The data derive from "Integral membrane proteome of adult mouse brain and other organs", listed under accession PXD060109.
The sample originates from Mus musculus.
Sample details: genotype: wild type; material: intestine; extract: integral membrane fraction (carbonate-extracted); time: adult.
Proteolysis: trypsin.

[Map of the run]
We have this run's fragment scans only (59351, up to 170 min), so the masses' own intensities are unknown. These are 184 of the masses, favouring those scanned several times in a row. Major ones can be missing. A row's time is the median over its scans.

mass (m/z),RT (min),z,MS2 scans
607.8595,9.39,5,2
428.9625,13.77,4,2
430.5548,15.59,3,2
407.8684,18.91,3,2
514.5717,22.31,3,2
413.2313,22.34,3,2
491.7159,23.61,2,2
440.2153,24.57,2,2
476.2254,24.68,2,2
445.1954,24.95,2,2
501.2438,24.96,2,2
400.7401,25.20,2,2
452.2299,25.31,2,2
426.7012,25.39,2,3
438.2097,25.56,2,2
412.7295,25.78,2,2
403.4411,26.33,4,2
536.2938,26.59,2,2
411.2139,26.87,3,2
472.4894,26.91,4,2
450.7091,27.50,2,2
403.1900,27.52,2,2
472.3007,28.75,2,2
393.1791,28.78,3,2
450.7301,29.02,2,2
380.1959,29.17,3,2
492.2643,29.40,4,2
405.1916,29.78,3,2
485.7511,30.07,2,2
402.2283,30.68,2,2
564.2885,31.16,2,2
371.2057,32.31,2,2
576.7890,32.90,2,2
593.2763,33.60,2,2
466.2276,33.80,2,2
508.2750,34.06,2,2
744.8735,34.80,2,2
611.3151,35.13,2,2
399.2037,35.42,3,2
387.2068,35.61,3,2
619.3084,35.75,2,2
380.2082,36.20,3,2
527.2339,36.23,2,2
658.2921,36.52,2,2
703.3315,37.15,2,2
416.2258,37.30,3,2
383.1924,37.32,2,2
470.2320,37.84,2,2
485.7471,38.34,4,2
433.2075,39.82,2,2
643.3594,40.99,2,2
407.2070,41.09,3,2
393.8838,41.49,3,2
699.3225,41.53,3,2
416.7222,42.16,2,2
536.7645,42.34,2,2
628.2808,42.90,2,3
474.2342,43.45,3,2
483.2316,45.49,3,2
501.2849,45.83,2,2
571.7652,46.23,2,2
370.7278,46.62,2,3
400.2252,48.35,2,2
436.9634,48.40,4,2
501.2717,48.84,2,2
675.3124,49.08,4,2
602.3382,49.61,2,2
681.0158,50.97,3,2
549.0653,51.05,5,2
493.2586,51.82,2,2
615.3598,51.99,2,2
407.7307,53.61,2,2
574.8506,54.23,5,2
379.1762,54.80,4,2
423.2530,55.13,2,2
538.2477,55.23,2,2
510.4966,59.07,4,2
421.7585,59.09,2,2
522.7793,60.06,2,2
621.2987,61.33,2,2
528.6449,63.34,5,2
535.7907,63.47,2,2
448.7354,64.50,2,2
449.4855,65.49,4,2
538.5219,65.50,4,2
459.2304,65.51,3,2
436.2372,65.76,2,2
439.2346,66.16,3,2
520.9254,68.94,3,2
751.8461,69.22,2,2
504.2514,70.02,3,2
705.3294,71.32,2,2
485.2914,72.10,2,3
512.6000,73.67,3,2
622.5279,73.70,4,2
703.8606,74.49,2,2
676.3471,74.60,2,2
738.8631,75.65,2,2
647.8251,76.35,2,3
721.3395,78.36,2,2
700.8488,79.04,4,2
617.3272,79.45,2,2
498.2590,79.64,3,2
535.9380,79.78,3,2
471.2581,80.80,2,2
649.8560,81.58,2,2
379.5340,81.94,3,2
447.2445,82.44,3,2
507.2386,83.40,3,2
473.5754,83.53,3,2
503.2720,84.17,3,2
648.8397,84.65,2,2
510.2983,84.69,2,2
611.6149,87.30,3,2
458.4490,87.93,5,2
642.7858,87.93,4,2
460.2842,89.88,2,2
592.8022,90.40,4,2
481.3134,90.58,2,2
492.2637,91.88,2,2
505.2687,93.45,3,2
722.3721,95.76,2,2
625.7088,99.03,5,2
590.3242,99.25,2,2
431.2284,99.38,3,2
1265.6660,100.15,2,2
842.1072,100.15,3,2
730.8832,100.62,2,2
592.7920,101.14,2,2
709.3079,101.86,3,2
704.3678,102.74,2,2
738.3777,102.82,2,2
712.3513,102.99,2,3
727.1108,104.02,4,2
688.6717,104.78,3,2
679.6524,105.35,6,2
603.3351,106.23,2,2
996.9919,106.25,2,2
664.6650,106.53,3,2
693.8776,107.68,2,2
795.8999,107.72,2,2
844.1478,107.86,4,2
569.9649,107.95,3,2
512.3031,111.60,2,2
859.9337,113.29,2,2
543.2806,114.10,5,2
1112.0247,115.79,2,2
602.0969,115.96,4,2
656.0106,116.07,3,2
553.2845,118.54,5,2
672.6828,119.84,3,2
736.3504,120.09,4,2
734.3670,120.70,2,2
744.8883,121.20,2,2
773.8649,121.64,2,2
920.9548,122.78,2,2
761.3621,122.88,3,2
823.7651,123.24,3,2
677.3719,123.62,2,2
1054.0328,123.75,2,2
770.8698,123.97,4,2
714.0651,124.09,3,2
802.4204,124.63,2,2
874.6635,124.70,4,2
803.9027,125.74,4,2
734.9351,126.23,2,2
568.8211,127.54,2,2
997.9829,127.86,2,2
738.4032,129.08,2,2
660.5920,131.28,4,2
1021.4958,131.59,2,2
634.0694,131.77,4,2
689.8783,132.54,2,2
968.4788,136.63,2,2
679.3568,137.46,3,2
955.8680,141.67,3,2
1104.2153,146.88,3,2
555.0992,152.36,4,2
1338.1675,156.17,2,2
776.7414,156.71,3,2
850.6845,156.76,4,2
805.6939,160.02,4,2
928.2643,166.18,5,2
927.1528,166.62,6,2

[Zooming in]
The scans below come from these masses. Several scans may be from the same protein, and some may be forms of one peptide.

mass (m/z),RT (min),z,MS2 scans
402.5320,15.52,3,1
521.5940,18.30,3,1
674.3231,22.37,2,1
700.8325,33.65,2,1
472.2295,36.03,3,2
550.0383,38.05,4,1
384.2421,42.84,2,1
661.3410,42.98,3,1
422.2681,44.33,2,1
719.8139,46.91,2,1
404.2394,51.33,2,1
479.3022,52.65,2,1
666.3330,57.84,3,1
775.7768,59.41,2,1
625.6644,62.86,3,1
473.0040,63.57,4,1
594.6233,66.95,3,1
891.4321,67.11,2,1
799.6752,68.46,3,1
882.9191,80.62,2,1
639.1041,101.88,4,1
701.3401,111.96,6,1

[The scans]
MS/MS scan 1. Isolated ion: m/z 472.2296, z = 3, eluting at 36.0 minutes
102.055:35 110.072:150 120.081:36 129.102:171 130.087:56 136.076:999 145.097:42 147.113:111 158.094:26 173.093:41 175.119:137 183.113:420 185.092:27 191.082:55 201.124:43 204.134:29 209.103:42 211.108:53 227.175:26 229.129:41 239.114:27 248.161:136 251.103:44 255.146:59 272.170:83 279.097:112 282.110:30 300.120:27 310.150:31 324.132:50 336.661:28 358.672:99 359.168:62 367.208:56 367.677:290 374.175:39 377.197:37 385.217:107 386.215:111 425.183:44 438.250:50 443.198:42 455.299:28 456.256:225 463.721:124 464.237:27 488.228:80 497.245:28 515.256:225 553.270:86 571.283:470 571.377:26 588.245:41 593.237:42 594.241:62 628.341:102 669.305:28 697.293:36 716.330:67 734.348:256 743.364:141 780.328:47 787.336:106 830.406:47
Fragment matches: 175.119 -> y1 +R, 272.170 -> y2 +P, 386.215 -> y3 +N, 515.256 -> y4 +E, 628.341 -> y5 +I, 743.364 -> y6 +D, 830.406 -> y7 +S, 464.237 -> y8++ +P, 488.228 -> b4, 336.661 -> b6++ +PS, 787.336 -> b7 +D, 158.094 -> y1-NH3, 255.146 -> y2-NH3, 497.245 -> y4-H2O, 102.055 -> immonium E
Candidates:
1) KGC[Propionamide]QPSDIENPR (confidence 70%)

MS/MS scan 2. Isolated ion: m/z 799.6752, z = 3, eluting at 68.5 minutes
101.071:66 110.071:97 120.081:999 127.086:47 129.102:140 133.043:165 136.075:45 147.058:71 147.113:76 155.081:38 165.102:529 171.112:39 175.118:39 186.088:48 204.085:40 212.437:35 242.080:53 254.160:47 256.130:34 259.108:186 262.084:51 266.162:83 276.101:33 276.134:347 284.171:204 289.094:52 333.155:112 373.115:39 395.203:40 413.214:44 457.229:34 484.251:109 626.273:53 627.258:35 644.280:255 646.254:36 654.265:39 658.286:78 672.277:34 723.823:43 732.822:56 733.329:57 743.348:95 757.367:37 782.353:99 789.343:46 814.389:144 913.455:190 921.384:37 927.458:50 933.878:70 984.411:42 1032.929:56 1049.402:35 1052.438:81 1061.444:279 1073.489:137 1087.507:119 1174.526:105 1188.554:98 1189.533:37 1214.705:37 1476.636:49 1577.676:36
Fragment matches: 147.113 -> y1 +K, 284.171 -> y2 +H, 413.214 -> y3 +E, 484.251 -> y4 +A, 644.280 -> y5 +C[Carbamidomethyl], 743.348 -> y6 +V, 913.455 -> y8 +LG, 457.229 -> y8++, 1073.489 -> y9 +C[Carbamidomethyl], 1174.526 -> y10 +T, 1476.636 -> y12 +C[Propionamide]Q, 1577.676 -> y13 +T, 789.343 -> y13++, 933.878 -> y15++ +C[Carbamidomethyl]E, 984.411 -> y16++ +T, 1032.929 -> y17++ +P, 1061.444 -> y18++ +G, 276.134 -> b2 +FQ, 333.155 -> b3 +G, 921.384 -> b8, 129.102 -> y1-H2O, 266.162 -> y2-H2O, 395.203 -> y3-H2O, 626.273 -> y5-H2O, 627.258 -> y5-NH3, 782.353 -> y7-H2O, 1052.438 -> y18-H2O++, 259.108 -> b2-NH3, 127.086 -> int(GP-CO), 155.081 -> int(GP), 171.112 -> int(LG), 186.088 -> int(QG), 256.130 -> int(GPT), 262.084 -> int(TC[Carbamidomethyl]), 276.101 -> int(TC[Propionamide]), 101.071 -> immonium Q, 110.071 -> immonium H, 120.081 -> immonium F, 133.043 -> immonium C(cam)
Candidates:
1) FQGPTC[Carbamidomethyl]ETC[Propionamide]QTC[Carbamidomethyl]LGVC[Carbamidomethyl]AEHK (confidence 75%)

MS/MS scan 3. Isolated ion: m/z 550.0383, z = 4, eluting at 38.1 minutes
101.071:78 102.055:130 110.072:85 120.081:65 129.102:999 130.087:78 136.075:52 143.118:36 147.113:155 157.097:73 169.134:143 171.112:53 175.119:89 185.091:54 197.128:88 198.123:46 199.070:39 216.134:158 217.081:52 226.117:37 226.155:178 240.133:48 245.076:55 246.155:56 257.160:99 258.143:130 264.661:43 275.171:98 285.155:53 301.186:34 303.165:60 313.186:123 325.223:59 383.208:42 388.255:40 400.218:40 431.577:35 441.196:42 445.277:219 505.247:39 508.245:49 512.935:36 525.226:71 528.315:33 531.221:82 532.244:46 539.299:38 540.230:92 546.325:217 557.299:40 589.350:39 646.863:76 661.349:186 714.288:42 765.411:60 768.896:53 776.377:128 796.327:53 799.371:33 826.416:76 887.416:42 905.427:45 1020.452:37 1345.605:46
Fragment matches: 147.113 -> y1 +K, 275.171 -> y2 +Q, 388.255 -> y3 +L, 445.277 -> y4 +G, 546.325 -> y5 +T, 661.349 -> y6 +D, 776.377 -> y7 +D, 905.427 -> y8 +E, 1020.452 -> y9 +D, 1345.605 -> y12 +PVE, 216.134 -> b2 +SK, 303.165 -> b3 +S, 400.218 -> b4 +P, 528.315 -> b5 +K, 264.661 -> b5++, 313.186 -> b6++ +P, 589.350 -> b11++, 646.863 -> b12++ +D, 431.577 -> b12+++, 768.896 -> b14++ +ED, 512.935 -> b14+++, 826.416 -> b15++ +D, 129.102 -> y1-H2O, 130.087 -> y1-NH3, 257.160 -> y2-H2O, 258.143 -> y2-NH3, 887.416 -> y8-H2O, 198.123 -> b2-H2O, 285.155 -> b3-H2O, 143.118 -> int(GL-CO), 157.097 -> int(SP-CO), 169.134 -> int(PV-CO), 171.112 -> int(GL), 185.091 -> int(SP), 197.128 -> int(PV), 199.070 -> int(DT-H2O), 217.081 -> int(DT), 226.155 -> int(PK), 245.076 -> int(ED), 325.223 -> int(KPV), 441.196 -> int(PVED), 101.071 -> immonium Q, 102.055 -> immonium E
Candidates:
1) SKSPKPVKPVEDEDDTGLQK (confidence 99%)

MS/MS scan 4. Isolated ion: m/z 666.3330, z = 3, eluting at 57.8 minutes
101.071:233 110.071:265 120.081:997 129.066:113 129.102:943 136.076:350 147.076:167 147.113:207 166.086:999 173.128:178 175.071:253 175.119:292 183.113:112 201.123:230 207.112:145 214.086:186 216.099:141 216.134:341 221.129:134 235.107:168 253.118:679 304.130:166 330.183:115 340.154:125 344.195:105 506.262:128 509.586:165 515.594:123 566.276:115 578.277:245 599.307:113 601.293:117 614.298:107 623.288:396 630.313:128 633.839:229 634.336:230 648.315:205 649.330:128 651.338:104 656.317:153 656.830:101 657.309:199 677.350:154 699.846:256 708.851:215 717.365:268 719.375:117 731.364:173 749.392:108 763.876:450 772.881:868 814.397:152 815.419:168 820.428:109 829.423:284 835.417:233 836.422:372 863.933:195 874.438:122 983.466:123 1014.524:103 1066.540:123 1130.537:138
Fragment matches: 166.086 -> y1 +F, 253.118 -> y2 +S, 340.154 -> y3 +S, 216.134 -> b2 +SK, 344.195 -> b3 +Q, 731.364 -> b7, 708.851 -> b14++, 772.881 -> b15++ +Q, 829.423 -> b16++ +I, 235.107 -> y2-H2O, 699.846 -> b14-H2O++, 763.876 -> b15-H2O++, 863.933 -> b17-H2O++, 147.076 -> int(SS-CO), 173.128 -> int(LS-CO), 175.071 -> int(SS), 183.113 -> int(LS-H2O), 201.123 -> int(LS), 216.099 -> int(SQ), 599.307 -> int(PGHHGL), 101.071 -> immonium Q, 110.071 -> immonium H, 120.081 -> immonium F
Candidates:
1) SKQGTTQPGHHGLSQISSF (confidence 90%)

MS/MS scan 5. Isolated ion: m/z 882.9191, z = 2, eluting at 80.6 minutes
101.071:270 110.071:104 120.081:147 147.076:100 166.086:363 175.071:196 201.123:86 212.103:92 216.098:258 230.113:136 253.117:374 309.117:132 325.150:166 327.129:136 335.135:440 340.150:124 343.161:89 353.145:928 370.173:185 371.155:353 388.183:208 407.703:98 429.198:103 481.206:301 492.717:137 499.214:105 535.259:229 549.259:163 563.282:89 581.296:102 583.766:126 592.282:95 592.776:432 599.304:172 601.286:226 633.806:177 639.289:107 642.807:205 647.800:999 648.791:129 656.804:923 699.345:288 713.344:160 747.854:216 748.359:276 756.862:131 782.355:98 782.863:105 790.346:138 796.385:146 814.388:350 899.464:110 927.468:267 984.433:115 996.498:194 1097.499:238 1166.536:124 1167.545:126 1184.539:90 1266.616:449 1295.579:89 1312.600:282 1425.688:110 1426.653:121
Relative to scan 4, this peptide measures about 232.15 Da lighter. The peaks in common include scan 4's y1, y2 and y3. Shifted by that mass, divided by the ion's charge: that scan's b7 to 499.214 (b5 here), b14++ to 592.776 (b12++ here), b15++ to 656.804 (b13++ here), b16++ to 713.344 (b14++ here).
Fragment matches: 166.086 -> y1 +F, 253.117 -> y2 +S, 340.150 -> y3 +S, 581.296 -> y5 +QI, 1266.616 -> y12, 748.359 -> y14++ +TQ, 371.155 -> b4, 499.214 -> b5 +Q, 790.346 -> b8 +PGH, 984.433 -> b10 +HG, 492.717 -> b10++, 549.259 -> b11++ +L, 1184.539 -> b12 +S, 592.776 -> b12++, 1312.600 -> b13 +Q, 656.804 -> b13++, 1425.688 -> b14 +I, 713.344 -> b14++, 756.862 -> b15++ +S, 563.282 -> y5-H2O, 353.145 -> b4-H2O, 481.206 -> b5-H2O, 1166.536 -> b12-H2O, 583.766 -> b12-H2O++, 1295.579 -> b13-NH3, 647.800 -> b13-H2O++, 747.854 -> b15-H2O++, 343.161 -> a4, 147.076 -> int(SS-CO), 175.071 -> int(SS), 201.123 -> int(LS), 212.103 -> int(TQ-H2O), 216.098 -> int(SQ), 230.113 -> int(TQ), 388.183 -> int(GTTQ), 429.198 -> int(PGHH), 599.304 -> int(PGHHGL), 101.071 -> immonium Q, 110.071 -> immonium H, 120.081 -> immonium F, 1167.545 -> b12-H2O 13C
Candidates:
1) [Gln->pyro-Glu]-QGTTQPGHHGLSQISSF (confidence 99%)

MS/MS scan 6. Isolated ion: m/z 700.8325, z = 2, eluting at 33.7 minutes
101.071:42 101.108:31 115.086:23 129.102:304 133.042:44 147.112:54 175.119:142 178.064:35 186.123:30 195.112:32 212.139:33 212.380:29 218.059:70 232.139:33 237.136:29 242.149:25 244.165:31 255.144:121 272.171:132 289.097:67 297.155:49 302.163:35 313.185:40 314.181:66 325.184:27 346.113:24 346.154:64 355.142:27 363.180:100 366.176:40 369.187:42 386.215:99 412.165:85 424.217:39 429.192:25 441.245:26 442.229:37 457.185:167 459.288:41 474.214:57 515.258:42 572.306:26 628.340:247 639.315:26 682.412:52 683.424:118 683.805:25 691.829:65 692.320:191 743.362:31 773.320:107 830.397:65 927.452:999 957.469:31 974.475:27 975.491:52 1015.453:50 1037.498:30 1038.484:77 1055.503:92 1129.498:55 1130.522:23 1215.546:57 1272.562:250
Fragment matches: 175.119 -> y1 +R, 272.171 -> y2 +P, 386.215 -> y3 +N, 515.258 -> y4 +E, 628.340 -> y5 +I, 743.362 -> y6 +D, 830.397 -> y7 +S, 927.452 -> y8 +P, 1055.503 -> y9 +Q, 1215.546 -> y10 +C[Carbamidomethyl], 1272.562 -> y11 +G, 186.123 -> b2 +KG, 346.154 -> b3 +C[Carbamidomethyl], 474.214 -> b4 +Q, 773.320 -> b7 +PSD, 1015.453 -> b9 +IE, 1129.498 -> b10 +N, 255.144 -> y2-NH3, 369.187 -> y3-NH3, 363.180 -> y6-H2O++, 1037.498 -> y9-H2O, 1038.484 -> y9-NH3, 457.185 -> b4-NH3, 101.108 -> a1, 691.829 -> precursor-H2O++, 692.320 -> precursor-NH3++, 218.059 -> int(GC[Carbamidomethyl]), 289.097 -> int(C[Carbamidomethyl]Q), 101.071 -> immonium Q, 133.042 -> immonium C(cam)
Candidates:
1) KGC[Carbamidomethyl]QPSDIENPR (confidence 99%)

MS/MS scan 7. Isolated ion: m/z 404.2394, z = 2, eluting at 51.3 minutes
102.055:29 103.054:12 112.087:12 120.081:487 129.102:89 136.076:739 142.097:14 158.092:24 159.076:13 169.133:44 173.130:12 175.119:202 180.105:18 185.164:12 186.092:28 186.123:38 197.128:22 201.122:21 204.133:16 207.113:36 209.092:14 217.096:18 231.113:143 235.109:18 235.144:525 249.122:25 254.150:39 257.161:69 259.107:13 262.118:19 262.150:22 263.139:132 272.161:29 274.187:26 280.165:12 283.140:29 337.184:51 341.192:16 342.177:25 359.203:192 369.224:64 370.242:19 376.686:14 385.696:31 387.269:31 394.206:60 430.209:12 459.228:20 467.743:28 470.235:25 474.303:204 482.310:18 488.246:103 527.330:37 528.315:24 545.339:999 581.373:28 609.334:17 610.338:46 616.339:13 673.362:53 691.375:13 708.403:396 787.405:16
Fragment matches: 175.119 -> y1 +R, 274.187 -> y2 +V, 387.269 -> y3 +I, 474.303 -> y4 +S, 545.339 -> y5 +A, 708.403 -> y6 +Y, 263.139 -> b2 +VY, 158.092 -> y1-NH3, 257.161 -> y2-NH3, 370.242 -> y3-NH3, 527.330 -> y5-H2O, 528.315 -> y5-NH3, 691.375 -> y6-NH3, 235.144 -> a2, 159.076 -> int(AS), 173.130 -> int(SI-CO), 201.122 -> int(SI), 207.113 -> int(YA-CO), 235.109 -> int(YA), 254.150 -> int(ASI-H2O), 272.161 -> int(ASI), 112.087 -> immonium R-NH3, 136.076 -> immonium Y
Candidates:
1) VYASIVR (confidence 99%)
Likely also present: EFFNGKEPSR, charge 3, m/z 404.20; its peaks: 262.150 -> y2, 359.203 -> y3, 488.246 -> y4, 616.339 -> y5, 673.362 -> y6, 787.405 -> y7

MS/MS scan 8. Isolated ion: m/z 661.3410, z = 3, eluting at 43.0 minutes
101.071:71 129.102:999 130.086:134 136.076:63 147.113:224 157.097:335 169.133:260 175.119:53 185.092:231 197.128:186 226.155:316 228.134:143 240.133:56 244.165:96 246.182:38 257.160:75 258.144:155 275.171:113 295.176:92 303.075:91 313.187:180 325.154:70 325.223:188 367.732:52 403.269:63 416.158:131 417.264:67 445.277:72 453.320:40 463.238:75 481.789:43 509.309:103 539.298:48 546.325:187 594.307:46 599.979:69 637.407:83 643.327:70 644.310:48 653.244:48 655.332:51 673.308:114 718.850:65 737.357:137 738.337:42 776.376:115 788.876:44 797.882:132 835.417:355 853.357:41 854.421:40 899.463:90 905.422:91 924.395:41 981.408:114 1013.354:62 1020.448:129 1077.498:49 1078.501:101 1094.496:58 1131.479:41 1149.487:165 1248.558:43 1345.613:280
Against scan 3, this peptide measures about 215.12 Da lighter. Shared peaks include scan 3's y1, y2, y4, y5, y7, y8, y9 and y12. Moved by the same mass, divided by the ion's charge: that scan's b4 to 185.092 (b2 here), b5 to 313.187 (b3 here), b5++ to 157.097 (b3++ here), b11++ to 481.789 (b9++ here), b12++ to 539.298 (b10++ here).
Fragment matches: 147.113 -> y1 +K, 275.171 -> y2 +Q, 445.277 -> y4 +GL, 546.325 -> y5 +T, 776.376 -> y7 +DD, 905.422 -> y8 +E, 1020.448 -> y9 +D, 1149.487 -> y10 +E, 1248.558 -> y11 +V, 1345.613 -> y12 +P, 673.308 -> y12++, 737.357 -> y13++ +K, 835.417 -> y15++ +PV, 899.463 -> y16++ +K, 599.979 -> y16+++, 185.092 -> b2 +SP, 313.187 -> b3 +K, 157.097 -> b3++, 509.309 -> b5 +PV, 637.407 -> b6 +K, 367.732 -> b7++ +P, 417.264 -> b8++ +V, 481.789 -> b9++ +E, 539.298 -> b10++ +D, 718.850 -> b13++ +EDD, 797.882 -> b15++ +TG, 854.421 -> b16++ +L, 129.102 -> y1-H2O, 130.086 -> y1-NH3, 257.160 -> y2-H2O, 258.144 -> y2-NH3, 1131.479 -> y10-H2O, 295.176 -> b3-H2O, 788.876 -> b15-H2O++, 655.332 -> precursor-H2O+++, 169.133 -> int(PV-CO), 197.128 -> int(PV), 226.155 -> int(PK), 325.223 -> int(KPV), 453.320 -> int(KPVK), 101.071 -> immonium Q
Candidates:
1) SPKPVKPVEDEDDTGLQK (confidence 99%)

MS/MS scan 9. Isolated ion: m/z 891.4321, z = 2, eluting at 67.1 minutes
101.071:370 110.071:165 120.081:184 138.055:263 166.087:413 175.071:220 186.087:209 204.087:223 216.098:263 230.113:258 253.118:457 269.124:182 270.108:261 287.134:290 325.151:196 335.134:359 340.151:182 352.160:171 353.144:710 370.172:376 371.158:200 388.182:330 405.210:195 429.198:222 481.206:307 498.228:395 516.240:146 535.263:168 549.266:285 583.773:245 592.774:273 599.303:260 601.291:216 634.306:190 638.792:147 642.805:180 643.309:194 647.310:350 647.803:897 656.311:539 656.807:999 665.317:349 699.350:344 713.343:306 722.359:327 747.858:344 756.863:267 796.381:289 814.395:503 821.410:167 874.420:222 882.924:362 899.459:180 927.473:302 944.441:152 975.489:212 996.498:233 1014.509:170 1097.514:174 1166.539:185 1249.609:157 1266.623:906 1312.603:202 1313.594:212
Against scan 5, the neutral mass is about 17.03 Da heavier. The peaks in common include that scan's y1, y2, y3 and y12. Shifted by that mass, divided by the ion's charge: that scan's b4 to 388.182, b5 to 516.240, b12++ to 601.291, b13++ to 665.317.
Fragment matches: 166.087 -> y1 +F, 253.118 -> y2 +S, 340.151 -> y3 +S, 975.489 -> y9, 1266.623 -> y12 +PGH, 186.087 -> b2 +QG, 287.134 -> b3 +T, 388.182 -> b4 +T, 516.240 -> b5 +Q, 944.441 -> b9, 601.291 -> b12++ +GLS, 665.317 -> b13++ +Q, 821.410 -> y8-NH3, 269.124 -> b3-H2O, 270.108 -> b3-NH3, 370.172 -> b4-H2O, 371.158 -> b4-NH3, 498.228 -> b5-H2O, 1097.514 -> b11-NH3, 592.774 -> b12-NH3++, 1312.603 -> b13-NH3, 656.311 -> b13-H2O++, 656.807 -> b13-NH3++, 713.343 -> b14-NH3++, 756.863 -> b15-NH3++, 101.071 -> a1, 882.924 -> precursor-NH3++, 175.071 -> int(SS), 216.098 -> int(SQ), 230.113 -> int(TQ), 429.198 -> int(PGHH), 599.303 -> int(PGHHGL), 110.071 -> immonium H, 120.081 -> immonium F
Candidates:
1) QGTTQPGHHGLSQISSF (confidence 99%)

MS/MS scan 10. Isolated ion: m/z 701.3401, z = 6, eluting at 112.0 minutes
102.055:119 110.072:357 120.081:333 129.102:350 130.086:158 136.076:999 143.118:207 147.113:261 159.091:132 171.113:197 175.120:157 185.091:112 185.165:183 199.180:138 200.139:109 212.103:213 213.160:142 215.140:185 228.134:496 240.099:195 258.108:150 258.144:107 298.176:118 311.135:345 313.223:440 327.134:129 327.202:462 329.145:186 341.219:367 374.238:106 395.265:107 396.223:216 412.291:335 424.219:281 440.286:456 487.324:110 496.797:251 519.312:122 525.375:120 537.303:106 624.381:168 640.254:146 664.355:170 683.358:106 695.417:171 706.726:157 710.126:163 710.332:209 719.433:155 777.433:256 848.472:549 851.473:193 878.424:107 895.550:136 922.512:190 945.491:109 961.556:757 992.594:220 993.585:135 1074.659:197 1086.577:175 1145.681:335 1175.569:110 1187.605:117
Fragment matches: nothing assigned
Candidates: unknown

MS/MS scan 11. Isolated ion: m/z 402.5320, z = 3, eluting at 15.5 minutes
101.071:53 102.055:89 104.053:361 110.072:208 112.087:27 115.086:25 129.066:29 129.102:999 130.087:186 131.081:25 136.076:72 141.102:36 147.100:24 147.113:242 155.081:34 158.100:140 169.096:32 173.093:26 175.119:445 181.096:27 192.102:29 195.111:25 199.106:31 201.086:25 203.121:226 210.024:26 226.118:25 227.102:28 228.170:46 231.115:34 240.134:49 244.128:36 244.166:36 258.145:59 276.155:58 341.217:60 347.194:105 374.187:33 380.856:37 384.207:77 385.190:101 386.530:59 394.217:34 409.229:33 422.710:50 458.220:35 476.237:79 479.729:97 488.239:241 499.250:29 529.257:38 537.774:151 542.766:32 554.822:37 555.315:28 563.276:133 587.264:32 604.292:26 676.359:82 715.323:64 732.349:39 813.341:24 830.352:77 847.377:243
Fragment matches: 147.113 -> y1 +K, 276.155 -> y2 +E, 347.194 -> y3 +A, 476.237 -> y4 +E, 604.292 -> y5 +Q, 732.349 -> y6 +Q, 847.377 -> y7 +D, 488.239 -> y8++ +K, 537.774 -> y9++ +V, 231.115 -> b2 +MV, 129.102 -> y1-H2O, 130.087 -> y1-NH3, 258.145 -> y2-H2O, 458.220 -> y4-H2O, 587.264 -> y5-NH3, 715.323 -> y6-NH3, 830.352 -> y7-NH3, 479.729 -> y8-NH3++, 529.257 -> y9-NH3++, 203.121 -> a2, 173.093 -> int(EA-CO), 201.086 -> int(EA), 228.170 -> int(VK), 244.128 -> int(KD), 101.071 -> immonium Q, 102.055 -> immonium E, 104.053 -> immonium M
Candidates:
1) MVKDQQEAEK (confidence 99%)

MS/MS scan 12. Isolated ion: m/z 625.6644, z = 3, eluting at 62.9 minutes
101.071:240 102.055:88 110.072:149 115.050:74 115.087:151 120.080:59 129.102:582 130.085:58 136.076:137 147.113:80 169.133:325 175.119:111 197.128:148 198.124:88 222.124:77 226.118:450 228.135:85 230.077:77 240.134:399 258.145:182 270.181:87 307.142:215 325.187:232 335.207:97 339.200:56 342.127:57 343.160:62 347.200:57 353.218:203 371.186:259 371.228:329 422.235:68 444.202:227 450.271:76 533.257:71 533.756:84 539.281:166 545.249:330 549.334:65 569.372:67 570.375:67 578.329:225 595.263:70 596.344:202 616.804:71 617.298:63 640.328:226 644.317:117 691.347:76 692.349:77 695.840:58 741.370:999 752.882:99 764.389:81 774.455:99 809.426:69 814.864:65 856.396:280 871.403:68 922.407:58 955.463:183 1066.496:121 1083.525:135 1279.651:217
Fragment matches: 147.113 -> y1 +K, 307.142 -> y2 +C[Carbamidomethyl], 444.202 -> y3 +H, 545.249 -> y4 +T, 644.317 -> y5 +V, 741.370 -> y6 +P, 371.186 -> y6++, 856.396 -> y7 +D, 955.463 -> y8 +V, 1083.525 -> y9 +Q, 1279.651 -> y11 +PV, 640.328 -> y11++, 752.882 -> y13++ +PQ, 809.426 -> y14++ +L, 258.145 -> b2 +EK, 371.228 -> b3 +L, 596.344 -> b5 +PQ, 347.200 -> b6++ +P, 129.102 -> y1-H2O, 130.085 -> y1-NH3, 1066.496 -> y9-NH3, 533.257 -> y9-H2O++, 533.756 -> y9-NH3++, 695.840 -> y12-NH3++, 240.134 -> b2-H2O, 353.218 -> b3-H2O, 450.271 -> b4-H2O, 578.329 -> b5-H2O, 774.455 -> b7-H2O, 102.055 -> a1, 169.133 -> int(PV-CO), 197.128 -> int(PV), 198.124 -> int(PQ-CO), 226.118 -> int(PQ), 228.135 -> int(VQ), 325.187 -> int(QPV), 339.200 -> int(LPQ), 343.160 -> int(QVD), 539.281 -> int(PVQVD), 595.263 -> int(PVTHC[Carbamidomethyl]), 101.071 -> immonium Q, 110.072 -> immonium H
Candidates:
1) EKLPQPVQVDPVTHC[Carbamidomethyl]K (confidence 99%)

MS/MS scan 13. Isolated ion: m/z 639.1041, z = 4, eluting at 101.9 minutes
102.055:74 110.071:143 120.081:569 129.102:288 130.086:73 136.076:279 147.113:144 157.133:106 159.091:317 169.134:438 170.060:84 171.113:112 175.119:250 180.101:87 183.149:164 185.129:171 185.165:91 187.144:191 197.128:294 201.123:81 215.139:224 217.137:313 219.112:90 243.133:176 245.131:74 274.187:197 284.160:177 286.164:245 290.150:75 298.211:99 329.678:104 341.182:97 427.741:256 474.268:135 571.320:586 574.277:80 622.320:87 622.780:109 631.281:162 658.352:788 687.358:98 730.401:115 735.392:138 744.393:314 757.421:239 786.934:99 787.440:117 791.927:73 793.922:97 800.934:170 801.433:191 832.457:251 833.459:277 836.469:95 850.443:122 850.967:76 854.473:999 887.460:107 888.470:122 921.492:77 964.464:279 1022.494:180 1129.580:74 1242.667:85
Fragment matches: 175.119 -> y1 +R, 274.187 -> y2 +V, 474.268 -> y4 +AE, 571.320 -> y5 +P, 286.164 -> y5++, 658.352 -> y6 +S, 329.678 -> y6++, 757.421 -> y7 +V, 854.473 -> y8 +P, 427.741 -> y8++, 171.113 -> b2 +IG, 744.393 -> b14++, 800.934 -> b15++ +I, 836.469 -> y8-H2O, 341.182 -> b4-H2O, 735.392 -> b14-H2O++, 791.927 -> b15-H2O++, 157.133 -> int(AI-CO), 169.134 -> int(VP-CO), 185.129 -> int(AI), 197.128 -> int(VP), 219.112 -> int(AF), 284.160 -> int(PVS), 290.150 -> int(AFA), 102.055 -> immonium E, 120.081 -> immonium F, 801.433 -> b15++ 13C
Candidates:
1) IGTSPLKEDKEAFAIVPVSPAEVR (confidence 90%)

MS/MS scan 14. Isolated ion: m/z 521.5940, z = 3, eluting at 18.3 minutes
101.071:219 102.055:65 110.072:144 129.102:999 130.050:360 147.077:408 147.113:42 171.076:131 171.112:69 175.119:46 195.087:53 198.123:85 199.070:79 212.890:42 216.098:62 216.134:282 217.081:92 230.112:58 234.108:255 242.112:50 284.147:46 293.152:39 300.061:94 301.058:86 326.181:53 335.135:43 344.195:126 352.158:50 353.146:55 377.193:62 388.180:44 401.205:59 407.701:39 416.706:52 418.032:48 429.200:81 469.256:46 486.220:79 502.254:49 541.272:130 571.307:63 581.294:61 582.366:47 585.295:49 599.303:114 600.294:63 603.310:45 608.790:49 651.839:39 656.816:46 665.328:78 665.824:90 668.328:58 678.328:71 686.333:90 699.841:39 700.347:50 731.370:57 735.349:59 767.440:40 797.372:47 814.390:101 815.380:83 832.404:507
Compared with scan 4, this peptide measures about 434.22 Da lighter. The peaks in common include that scan's b2, b3 and b7.
Fragment matches: 147.077 -> y1 +Q, 234.108 -> y2 +S, 541.272 -> y5 +HGL, 678.328 -> y6 +H, 735.349 -> y7 +G, 832.404 -> y8 +P, 416.706 -> y8++, 216.134 -> b2 +SK, 344.195 -> b3 +Q, 502.254 -> b5 +GT, 603.310 -> b6 +T, 731.370 -> b7 +Q, 608.790 -> b12++, 665.328 -> b13++ +L, 130.050 -> y1-NH3, 216.098 -> y2-H2O, 217.081 -> y2-NH3, 814.390 -> y8-H2O, 815.380 -> y8-NH3, 407.701 -> y8-H2O++, 198.123 -> b2-H2O, 326.181 -> b3-H2O, 585.295 -> b6-H2O, 293.152 -> b6-H2O++, 656.816 -> b13-NH3++, 699.841 -> b14-H2O++, 700.347 -> b14-NH3++, 171.112 -> int(GL), 195.087 -> int(GH), 230.112 -> int(TQ), 388.180 -> int(QGTT), 429.200 -> int(PGHH), 486.220 -> int(PGHHG), 599.303 -> int(PGHHGL), 101.071 -> immonium Q, 110.072 -> immonium H, 665.824 -> b13++ 13C
Candidates:
1) SKQGTTQPGHHGLSQ (confidence 99%)

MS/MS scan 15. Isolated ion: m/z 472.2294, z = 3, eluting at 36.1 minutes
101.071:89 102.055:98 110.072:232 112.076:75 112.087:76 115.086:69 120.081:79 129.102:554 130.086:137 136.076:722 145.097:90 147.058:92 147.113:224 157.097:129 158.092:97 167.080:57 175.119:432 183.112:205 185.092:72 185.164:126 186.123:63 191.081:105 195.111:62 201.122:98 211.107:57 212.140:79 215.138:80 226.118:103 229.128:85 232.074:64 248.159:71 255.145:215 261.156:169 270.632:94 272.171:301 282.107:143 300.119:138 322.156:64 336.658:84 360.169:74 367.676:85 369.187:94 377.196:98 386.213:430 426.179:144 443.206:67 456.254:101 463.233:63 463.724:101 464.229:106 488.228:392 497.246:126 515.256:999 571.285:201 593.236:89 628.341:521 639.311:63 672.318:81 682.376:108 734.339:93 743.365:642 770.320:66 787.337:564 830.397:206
Relative to scan 6, this peptide measures about 14.02 Da heavier. Recurring here: that scan's b2, y1, y2, y3, y4, y5, y6 and y7. Moved by the same mass: that scan's b3 to 360.169, b4 to 488.228, b7 to 787.337.
Fragment matches: 175.119 -> y1 +R, 272.171 -> y2 +P, 386.213 -> y3 +N, 515.256 -> y4 +E, 628.341 -> y5 +I, 743.365 -> y6 +D, 830.397 -> y7 +S, 464.229 -> y8++ +P, 186.123 -> b2 +KG, 360.169 -> b3 +C[Propionamide], 488.228 -> b4 +Q, 672.318 -> b6 +PS, 336.658 -> b6++, 787.337 -> b7 +D, 158.092 -> y1-NH3, 255.145 -> y2-NH3, 369.187 -> y3-NH3, 497.246 -> y4-H2O, 157.097 -> int(PS-CO), 167.080 -> int(PS-H2O), 185.092 -> int(PS), 226.118 -> int(QP), 232.074 -> int(GC[Propionamide]), 282.107 -> int(PSD-H2O), 300.119 -> int(PSD), 101.071 -> immonium Q, 102.055 -> immonium E, 112.087 -> immonium R-NH3
Candidates:
1) KGC[Propionamide]QPSDIENPR (confidence 90%)

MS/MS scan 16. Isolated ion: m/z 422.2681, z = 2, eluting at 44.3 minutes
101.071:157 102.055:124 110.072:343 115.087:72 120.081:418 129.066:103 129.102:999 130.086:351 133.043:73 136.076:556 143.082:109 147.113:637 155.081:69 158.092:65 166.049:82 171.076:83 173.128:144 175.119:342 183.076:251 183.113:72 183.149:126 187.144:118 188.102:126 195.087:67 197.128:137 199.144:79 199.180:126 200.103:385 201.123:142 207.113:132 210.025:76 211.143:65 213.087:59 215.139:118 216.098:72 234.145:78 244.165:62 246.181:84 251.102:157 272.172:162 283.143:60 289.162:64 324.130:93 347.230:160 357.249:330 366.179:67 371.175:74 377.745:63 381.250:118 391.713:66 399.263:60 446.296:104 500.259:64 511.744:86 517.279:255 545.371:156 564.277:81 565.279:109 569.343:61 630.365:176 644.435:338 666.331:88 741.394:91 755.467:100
Fragment matches: 147.113 -> y1 +K, 246.181 -> y2 +V, 347.230 -> y3 +T, 446.296 -> y4 +V, 545.371 -> y5 +V, 644.435 -> y6 +V, 200.103 -> b2 +AQ, 129.102 -> y1-H2O, 130.086 -> y1-NH3, 215.139 -> y4-NH3++, 755.467 -> y7-NH3, 377.745 -> y7-H2O++, 183.076 -> b2-NH3, 399.263 -> int(VVVT), 101.071 -> immonium Q
Candidates:
1) AQVVVTVK (confidence 99%)

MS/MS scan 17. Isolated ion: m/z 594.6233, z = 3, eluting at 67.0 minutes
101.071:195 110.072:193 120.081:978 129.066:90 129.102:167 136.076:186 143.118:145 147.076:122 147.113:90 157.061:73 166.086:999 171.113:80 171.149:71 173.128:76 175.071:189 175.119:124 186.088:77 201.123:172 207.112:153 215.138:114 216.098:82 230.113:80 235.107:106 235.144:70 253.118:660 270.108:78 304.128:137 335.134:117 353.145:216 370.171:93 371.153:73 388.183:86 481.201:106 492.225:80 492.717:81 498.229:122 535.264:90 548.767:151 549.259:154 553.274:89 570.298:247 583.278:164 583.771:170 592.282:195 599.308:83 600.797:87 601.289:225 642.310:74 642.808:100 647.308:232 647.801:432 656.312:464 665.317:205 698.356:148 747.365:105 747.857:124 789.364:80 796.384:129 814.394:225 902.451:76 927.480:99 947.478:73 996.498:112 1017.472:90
The same neutral mass as scan 9, in a different charge state and at about the same time. Shared peaks include scan 9's b2, b4, b12++, b13++, y1 and y2.
Fragment matches: 166.086 -> y1 +F, 253.118 -> y2 +S, 186.088 -> b2 +QG, 388.183 -> b4 +TT, 601.289 -> b12++, 665.317 -> b13++ +Q, 235.107 -> y2-H2O, 270.108 -> b3-NH3, 370.171 -> b4-H2O, 371.153 -> b4-NH3, 498.229 -> b5-H2O, 789.364 -> b8-H2O, 492.225 -> b10-H2O++, 492.717 -> b10-NH3++, 548.767 -> b11-H2O++, 549.259 -> b11-NH3++, 592.282 -> b12-H2O++, 656.312 -> b13-H2O++, 101.071 -> a1, 143.118 -> int(GL-CO), 147.076 -> int(SS-CO), 157.061 -> int(SS-H2O), 171.113 -> int(GL), 173.128 -> int(LS-CO), 175.071 -> int(SS), 201.123 -> int(LS), 216.098 -> int(SQ), 230.113 -> int(TQ), 599.308 -> int(PGHHGL), 110.072 -> immonium H, 120.081 -> immonium F
Candidates:
1) QGTTQPGHHGLSQISSF (confidence 90%)

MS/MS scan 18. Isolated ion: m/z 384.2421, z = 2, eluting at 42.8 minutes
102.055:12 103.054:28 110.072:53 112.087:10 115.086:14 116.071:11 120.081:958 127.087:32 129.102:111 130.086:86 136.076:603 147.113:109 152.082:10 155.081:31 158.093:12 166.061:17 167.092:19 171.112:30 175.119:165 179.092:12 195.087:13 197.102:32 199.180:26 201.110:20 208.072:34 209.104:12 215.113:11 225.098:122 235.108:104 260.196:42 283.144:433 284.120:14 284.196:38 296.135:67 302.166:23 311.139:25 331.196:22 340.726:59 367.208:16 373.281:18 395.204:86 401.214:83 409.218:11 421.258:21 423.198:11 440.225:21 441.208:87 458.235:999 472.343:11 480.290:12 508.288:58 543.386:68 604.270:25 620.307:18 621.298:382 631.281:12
Fragment matches: 147.113 -> y1 +K, 260.196 -> y2 +L, 373.281 -> y3 +L, 543.386 -> y5 +AV, 225.098 -> b2 +HS, 296.135 -> b3 +A, 395.204 -> b4 +V, 508.288 -> b5 +L, 129.102 -> y1-H2O, 130.086 -> y1-NH3, 197.102 -> a2, 367.208 -> a4, 480.290 -> a5, 110.072 -> immonium H
Candidates:
1) HSAVLLK (confidence 80%)
2) SHGLIIK (confidence 5%)
Another sequence also explains some of the peaks.

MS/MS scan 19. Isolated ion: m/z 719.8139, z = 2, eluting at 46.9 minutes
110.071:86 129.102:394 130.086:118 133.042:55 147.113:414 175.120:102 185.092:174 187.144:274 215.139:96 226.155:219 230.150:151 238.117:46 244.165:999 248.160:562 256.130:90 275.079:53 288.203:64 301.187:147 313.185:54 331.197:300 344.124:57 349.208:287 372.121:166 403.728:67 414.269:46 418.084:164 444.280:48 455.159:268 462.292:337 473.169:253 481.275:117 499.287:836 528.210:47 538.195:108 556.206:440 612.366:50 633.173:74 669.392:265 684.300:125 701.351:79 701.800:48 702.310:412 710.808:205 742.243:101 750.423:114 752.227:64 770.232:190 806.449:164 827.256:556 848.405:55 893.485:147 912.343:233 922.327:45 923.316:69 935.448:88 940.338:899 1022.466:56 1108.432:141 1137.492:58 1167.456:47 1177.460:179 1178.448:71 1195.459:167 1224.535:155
Fragment matches: 147.113 -> y1 +K, 244.165 -> y2 +P, 331.197 -> y3 +S, 499.287 -> y5 +PA, 612.366 -> y6 +I, 669.392 -> y7 +G, 806.449 -> y8 +H, 403.728 -> y8++, 893.485 -> y9 +S, 275.079 -> b2 +C[Carbamidomethyl]N, 633.173 -> b5 +C[Carbamidomethyl]Q[Ammonia-loss]S, 770.232 -> b6 +H, 827.256 -> b7 +G, 940.338 -> b8 +I, 1108.432 -> b10 +PA, 1195.459 -> b11 +S, 129.102 -> y1-H2O, 130.086 -> y1-NH3, 226.155 -> y2-H2O, 313.185 -> y3-H2O, 481.275 -> y5-H2O, 418.084 -> b3-NH3, 752.227 -> b6-H2O, 922.327 -> b8-H2O, 923.316 -> b8-NH3, 1177.460 -> b11-H2O, 133.042 -> a1, 742.243 -> a6, 912.343 -> a8, 710.808 -> precursor-H2O++, 185.092 -> int(SP), 238.117 -> int(PAS-H2O), 256.130 -> int(PAS), 110.071 -> immonium H
Candidates:
1) C[Carbamidomethyl]NC[Carbamidomethyl]Q[Ammonia-loss]SHGIPASPK (confidence 45%)
2) C[Carbamidomethyl]N[Ammonia-loss]C[Carbamidomethyl]QSHGIPASPK (confidence 30%)
The peaks do not settle the modification site.

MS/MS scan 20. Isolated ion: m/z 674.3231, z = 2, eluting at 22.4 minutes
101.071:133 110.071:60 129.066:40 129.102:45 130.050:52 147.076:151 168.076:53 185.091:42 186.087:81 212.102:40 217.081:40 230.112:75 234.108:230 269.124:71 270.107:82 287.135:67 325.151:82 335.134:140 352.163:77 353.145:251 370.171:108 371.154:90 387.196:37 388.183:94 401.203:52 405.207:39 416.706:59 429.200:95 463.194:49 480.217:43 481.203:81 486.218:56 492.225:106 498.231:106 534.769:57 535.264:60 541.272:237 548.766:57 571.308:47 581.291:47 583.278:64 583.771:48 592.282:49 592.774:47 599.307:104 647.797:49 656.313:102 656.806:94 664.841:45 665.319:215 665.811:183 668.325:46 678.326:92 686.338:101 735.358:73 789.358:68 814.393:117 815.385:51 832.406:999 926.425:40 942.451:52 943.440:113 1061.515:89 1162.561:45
Against scan 14, this peptide measures about 215.13 Da lighter. Recurring here: that scan's y1, y2, y5, y6, y7, y8 and y8++. Moved by the same mass: scan 14's b6 to 388.183 (b4 here).
Fragment matches: 147.076 -> y1 +Q, 234.108 -> y2 +S, 541.272 -> y5 +HGL, 678.326 -> y6 +H, 735.358 -> y7 +G, 832.406 -> y8 +P, 416.706 -> y8++, 1061.515 -> y10 +TQ, 1162.561 -> y11 +T, 186.087 -> b2 +QG, 287.135 -> b3 +T, 388.183 -> b4 +T, 129.066 -> y1-H2O, 130.050 -> y1-NH3, 217.081 -> y2-NH3, 814.393 -> y8-H2O, 815.385 -> y8-NH3, 942.451 -> y9-H2O, 943.440 -> y9-NH3, 168.076 -> b2-H2O, 269.124 -> b3-H2O, 270.107 -> b3-NH3, 370.171 -> b4-H2O, 371.154 -> b4-NH3, 498.231 -> b5-H2O, 789.358 -> b8-H2O, 926.425 -> b9-H2O, 492.225 -> b10-H2O++, 548.766 -> b11-H2O++, 592.282 -> b12-H2O++, 592.774 -> b12-NH3++, 101.071 -> a1, 665.319 -> precursor-H2O++, 665.811 -> precursor-NH3++, 212.102 -> int(TQ-H2O), 230.112 -> int(TQ), 429.200 -> int(PGHH), 486.218 -> int(PGHHG), 599.307 -> int(PGHHGL), 110.071 -> immonium H
Candidates:
1) QGTTQPGHHGLSQ (confidence 99%)

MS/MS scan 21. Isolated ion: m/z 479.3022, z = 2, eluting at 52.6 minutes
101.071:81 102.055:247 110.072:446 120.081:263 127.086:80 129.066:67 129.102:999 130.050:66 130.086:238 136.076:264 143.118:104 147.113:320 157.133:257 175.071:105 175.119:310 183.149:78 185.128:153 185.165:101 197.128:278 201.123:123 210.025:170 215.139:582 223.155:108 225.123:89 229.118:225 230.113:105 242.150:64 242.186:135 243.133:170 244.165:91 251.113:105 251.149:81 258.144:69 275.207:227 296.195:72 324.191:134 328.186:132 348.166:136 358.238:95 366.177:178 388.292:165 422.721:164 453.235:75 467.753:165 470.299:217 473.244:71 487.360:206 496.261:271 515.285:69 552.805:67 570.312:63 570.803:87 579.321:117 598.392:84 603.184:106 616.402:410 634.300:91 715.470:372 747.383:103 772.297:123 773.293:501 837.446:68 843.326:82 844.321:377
Fragment matches: 147.113 -> y1 +K, 275.207 -> y2 +K, 388.292 -> y3 +I, 487.360 -> y4 +V, 616.402 -> y5 +E, 715.470 -> y6 +V, 358.238 -> y6++, 243.133 -> b2 +EL, 570.312 -> b5 +VEV, 129.102 -> y1-H2O, 130.086 -> y1-NH3, 598.392 -> y5-H2O, 225.123 -> b2-H2O, 324.191 -> b3-H2O, 453.235 -> b4-H2O, 102.055 -> a1, 215.139 -> a2, 470.299 -> precursor-H2O++, 328.186 -> int(VEV)
Candidates:
1) ELVEVIKK (confidence 99%)

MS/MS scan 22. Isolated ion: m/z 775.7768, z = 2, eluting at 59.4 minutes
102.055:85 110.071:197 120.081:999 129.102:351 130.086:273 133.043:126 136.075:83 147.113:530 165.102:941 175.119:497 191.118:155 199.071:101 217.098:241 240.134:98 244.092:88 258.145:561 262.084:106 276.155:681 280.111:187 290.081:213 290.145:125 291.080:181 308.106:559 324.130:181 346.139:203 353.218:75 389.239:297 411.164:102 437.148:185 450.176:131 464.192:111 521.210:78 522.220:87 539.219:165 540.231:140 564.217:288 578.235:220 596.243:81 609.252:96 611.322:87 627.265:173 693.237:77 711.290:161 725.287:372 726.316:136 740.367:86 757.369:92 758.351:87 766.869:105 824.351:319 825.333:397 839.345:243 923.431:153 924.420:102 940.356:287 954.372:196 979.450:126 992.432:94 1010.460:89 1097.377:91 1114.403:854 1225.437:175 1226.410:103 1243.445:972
Fragment matches: 175.119 -> y1 +R, 290.145 -> y2 +D, 450.176 -> y3 +C[Carbamidomethyl], 564.217 -> y4 +N, 711.290 -> y5 +F, 825.333 -> y6 +N, 940.356 -> y7 +D, 1114.403 -> y8 +C[Propionamide], 1243.445 -> y9 +E, 308.106 -> b2 +FC[Carbamidomethyl], 437.148 -> b3 +E, 1097.377 -> y8-NH3, 1225.437 -> y9-H2O, 1226.410 -> y9-NH3, 693.237 -> y10-H2O++, 280.111 -> a2, 102.055 -> immonium E, 120.081 -> immonium F, 133.043 -> immonium C(cam)
Candidates:
1) FC[Carbamidomethyl]EC[Propionamide]DNFNC[Carbamidomethyl]DR (confidence 90%)

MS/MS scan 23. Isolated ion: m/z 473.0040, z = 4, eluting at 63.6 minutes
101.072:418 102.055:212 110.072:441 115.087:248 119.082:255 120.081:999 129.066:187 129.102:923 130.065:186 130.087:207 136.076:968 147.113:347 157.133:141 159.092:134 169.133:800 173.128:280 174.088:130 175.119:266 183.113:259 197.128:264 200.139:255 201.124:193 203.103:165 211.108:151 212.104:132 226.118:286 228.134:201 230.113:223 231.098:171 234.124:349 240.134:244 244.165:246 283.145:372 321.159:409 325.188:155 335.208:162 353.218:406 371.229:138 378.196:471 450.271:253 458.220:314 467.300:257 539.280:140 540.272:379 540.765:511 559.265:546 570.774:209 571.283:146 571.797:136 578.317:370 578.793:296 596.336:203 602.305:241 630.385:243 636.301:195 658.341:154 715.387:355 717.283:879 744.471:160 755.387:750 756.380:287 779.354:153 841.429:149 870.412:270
Compared with scan 12, this peptide measures about 14.02 Da heavier. Recurring here: that scan's b3, b5 and y1. Moved by the same mass, divided by the ion's charge: that scan's y2 to 321.159, y3 to 458.220, y4 to 559.265, y6 to 755.387, y6++ to 378.196.
Fragment matches: 147.113 -> y1 +K, 321.159 -> y2 +C[Propionamide], 458.220 -> y3 +H, 559.265 -> y4 +T, 755.387 -> y6 +PV, 378.196 -> y6++, 870.412 -> y7 +D, 371.229 -> b3 +EKL, 596.336 -> b5 +PQ, 129.102 -> y1-H2O, 130.087 -> y1-NH3, 540.272 -> y9-H2O++, 540.765 -> y9-NH3++, 240.134 -> b2-H2O, 353.218 -> b3-H2O, 450.271 -> b4-H2O, 102.055 -> a1, 325.188 -> int(QPV), 467.300 -> int(KLPQ), 539.280 -> int(PVQVD), 101.072 -> immonium Q, 110.072 -> immonium H
Candidates:
1) EKLPQPVQVDPVTHC[Propionamide]K (confidence 75%)

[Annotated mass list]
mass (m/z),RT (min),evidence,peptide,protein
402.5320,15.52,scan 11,MVKDQQEAEK,Dync1h1
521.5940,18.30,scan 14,SKQGTTQPGHHGLSQ,Lct
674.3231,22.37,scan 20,QGTTQPGHHGLSQ,Lct
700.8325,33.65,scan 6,KGC[Carbamidomethyl]QPSDIENPR,Itgb1
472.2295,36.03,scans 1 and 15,KGC[Propionamide]QPSDIENPR,Itgb1
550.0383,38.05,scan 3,SKSPKPVKPVEDEDDTGLQK,Pcdh1
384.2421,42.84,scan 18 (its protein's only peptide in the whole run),HSAVLLK (uncertain),"Cdrt4, if the peptide is right (rests on one peptide)"
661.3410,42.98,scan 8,SPKPVKPVEDEDDTGLQK,Pcdh1
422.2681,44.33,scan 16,AQVVVTVK,Pcdh1
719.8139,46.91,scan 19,C[Carbamidomethyl]NC[Carbamidomethyl]Q[Ammonia-loss]SHGIPASPK (only a guess),"Itgb1, if the peptide is right"
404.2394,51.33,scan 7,VYASIVR,Lct
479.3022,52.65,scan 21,ELVEVIKK,Itpr1
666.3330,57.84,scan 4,SKQGTTQPGHHGLSQISSF,Lct
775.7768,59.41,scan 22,FC[Carbamidomethyl]EC[Propionamide]DNFNC[Carbamidomethyl]DR,Itgb1
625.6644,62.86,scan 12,EKLPQPVQVDPVTHC[Carbamidomethyl]K,Itgb1
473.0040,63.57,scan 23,EKLPQPVQVDPVTHC[Propionamide]K (uncertain),"Itgb1, if the peptide is right"
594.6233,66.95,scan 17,QGTTQPGHHGLSQISSF,Lct
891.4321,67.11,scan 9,QGTTQPGHHGLSQISSF,Lct
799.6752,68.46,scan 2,FQGPTC[Carbamidomethyl]ETC[Propionamide]QTC[Carbamidomethyl]LGVC[Carbamidomethyl]AEHK (uncertain),"Itgb1, if the peptide is right"
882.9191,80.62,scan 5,[Gln->pyro-Glu]-QGTTQPGHHGLSQISSF,Lct
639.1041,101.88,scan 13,IGTSPLKEDKEAFAIVPVSPAEVR,Itpr1
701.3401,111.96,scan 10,no label,-

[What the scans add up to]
- Scans 3, 8 and 16: 3 peptides of Protocadherin 1 (Pcdh1, F7BJK1). These scans cover residues 210-217 and 755-774 of its 1077 residues.
- Scans 4, 5, 7, 9, 14, 17 and 20: 5 peptides of Lactase/phlorizin hydrolase (Lct, F8VPT3). These scans cover residues 1834-1840 and 1913-1931 of its 1931 residues.
- Scans 6, 12, 15 and 22: 3 peptides of Integrin beta-1 (Itgb1, P09055). These scans cover residues 73-84, 552-562 and 677-692 of its 798 residues. Scans 1, 2, 19 and 23 may belong here too.
- Scans 13 and 21: 2 peptides of Inositol 1,4,5-trisphosphate-gated calcium channel ITPR1 (Itpr1, P11881). These scans cover residues 418-441 and 2119-2126 of its 2749 residues.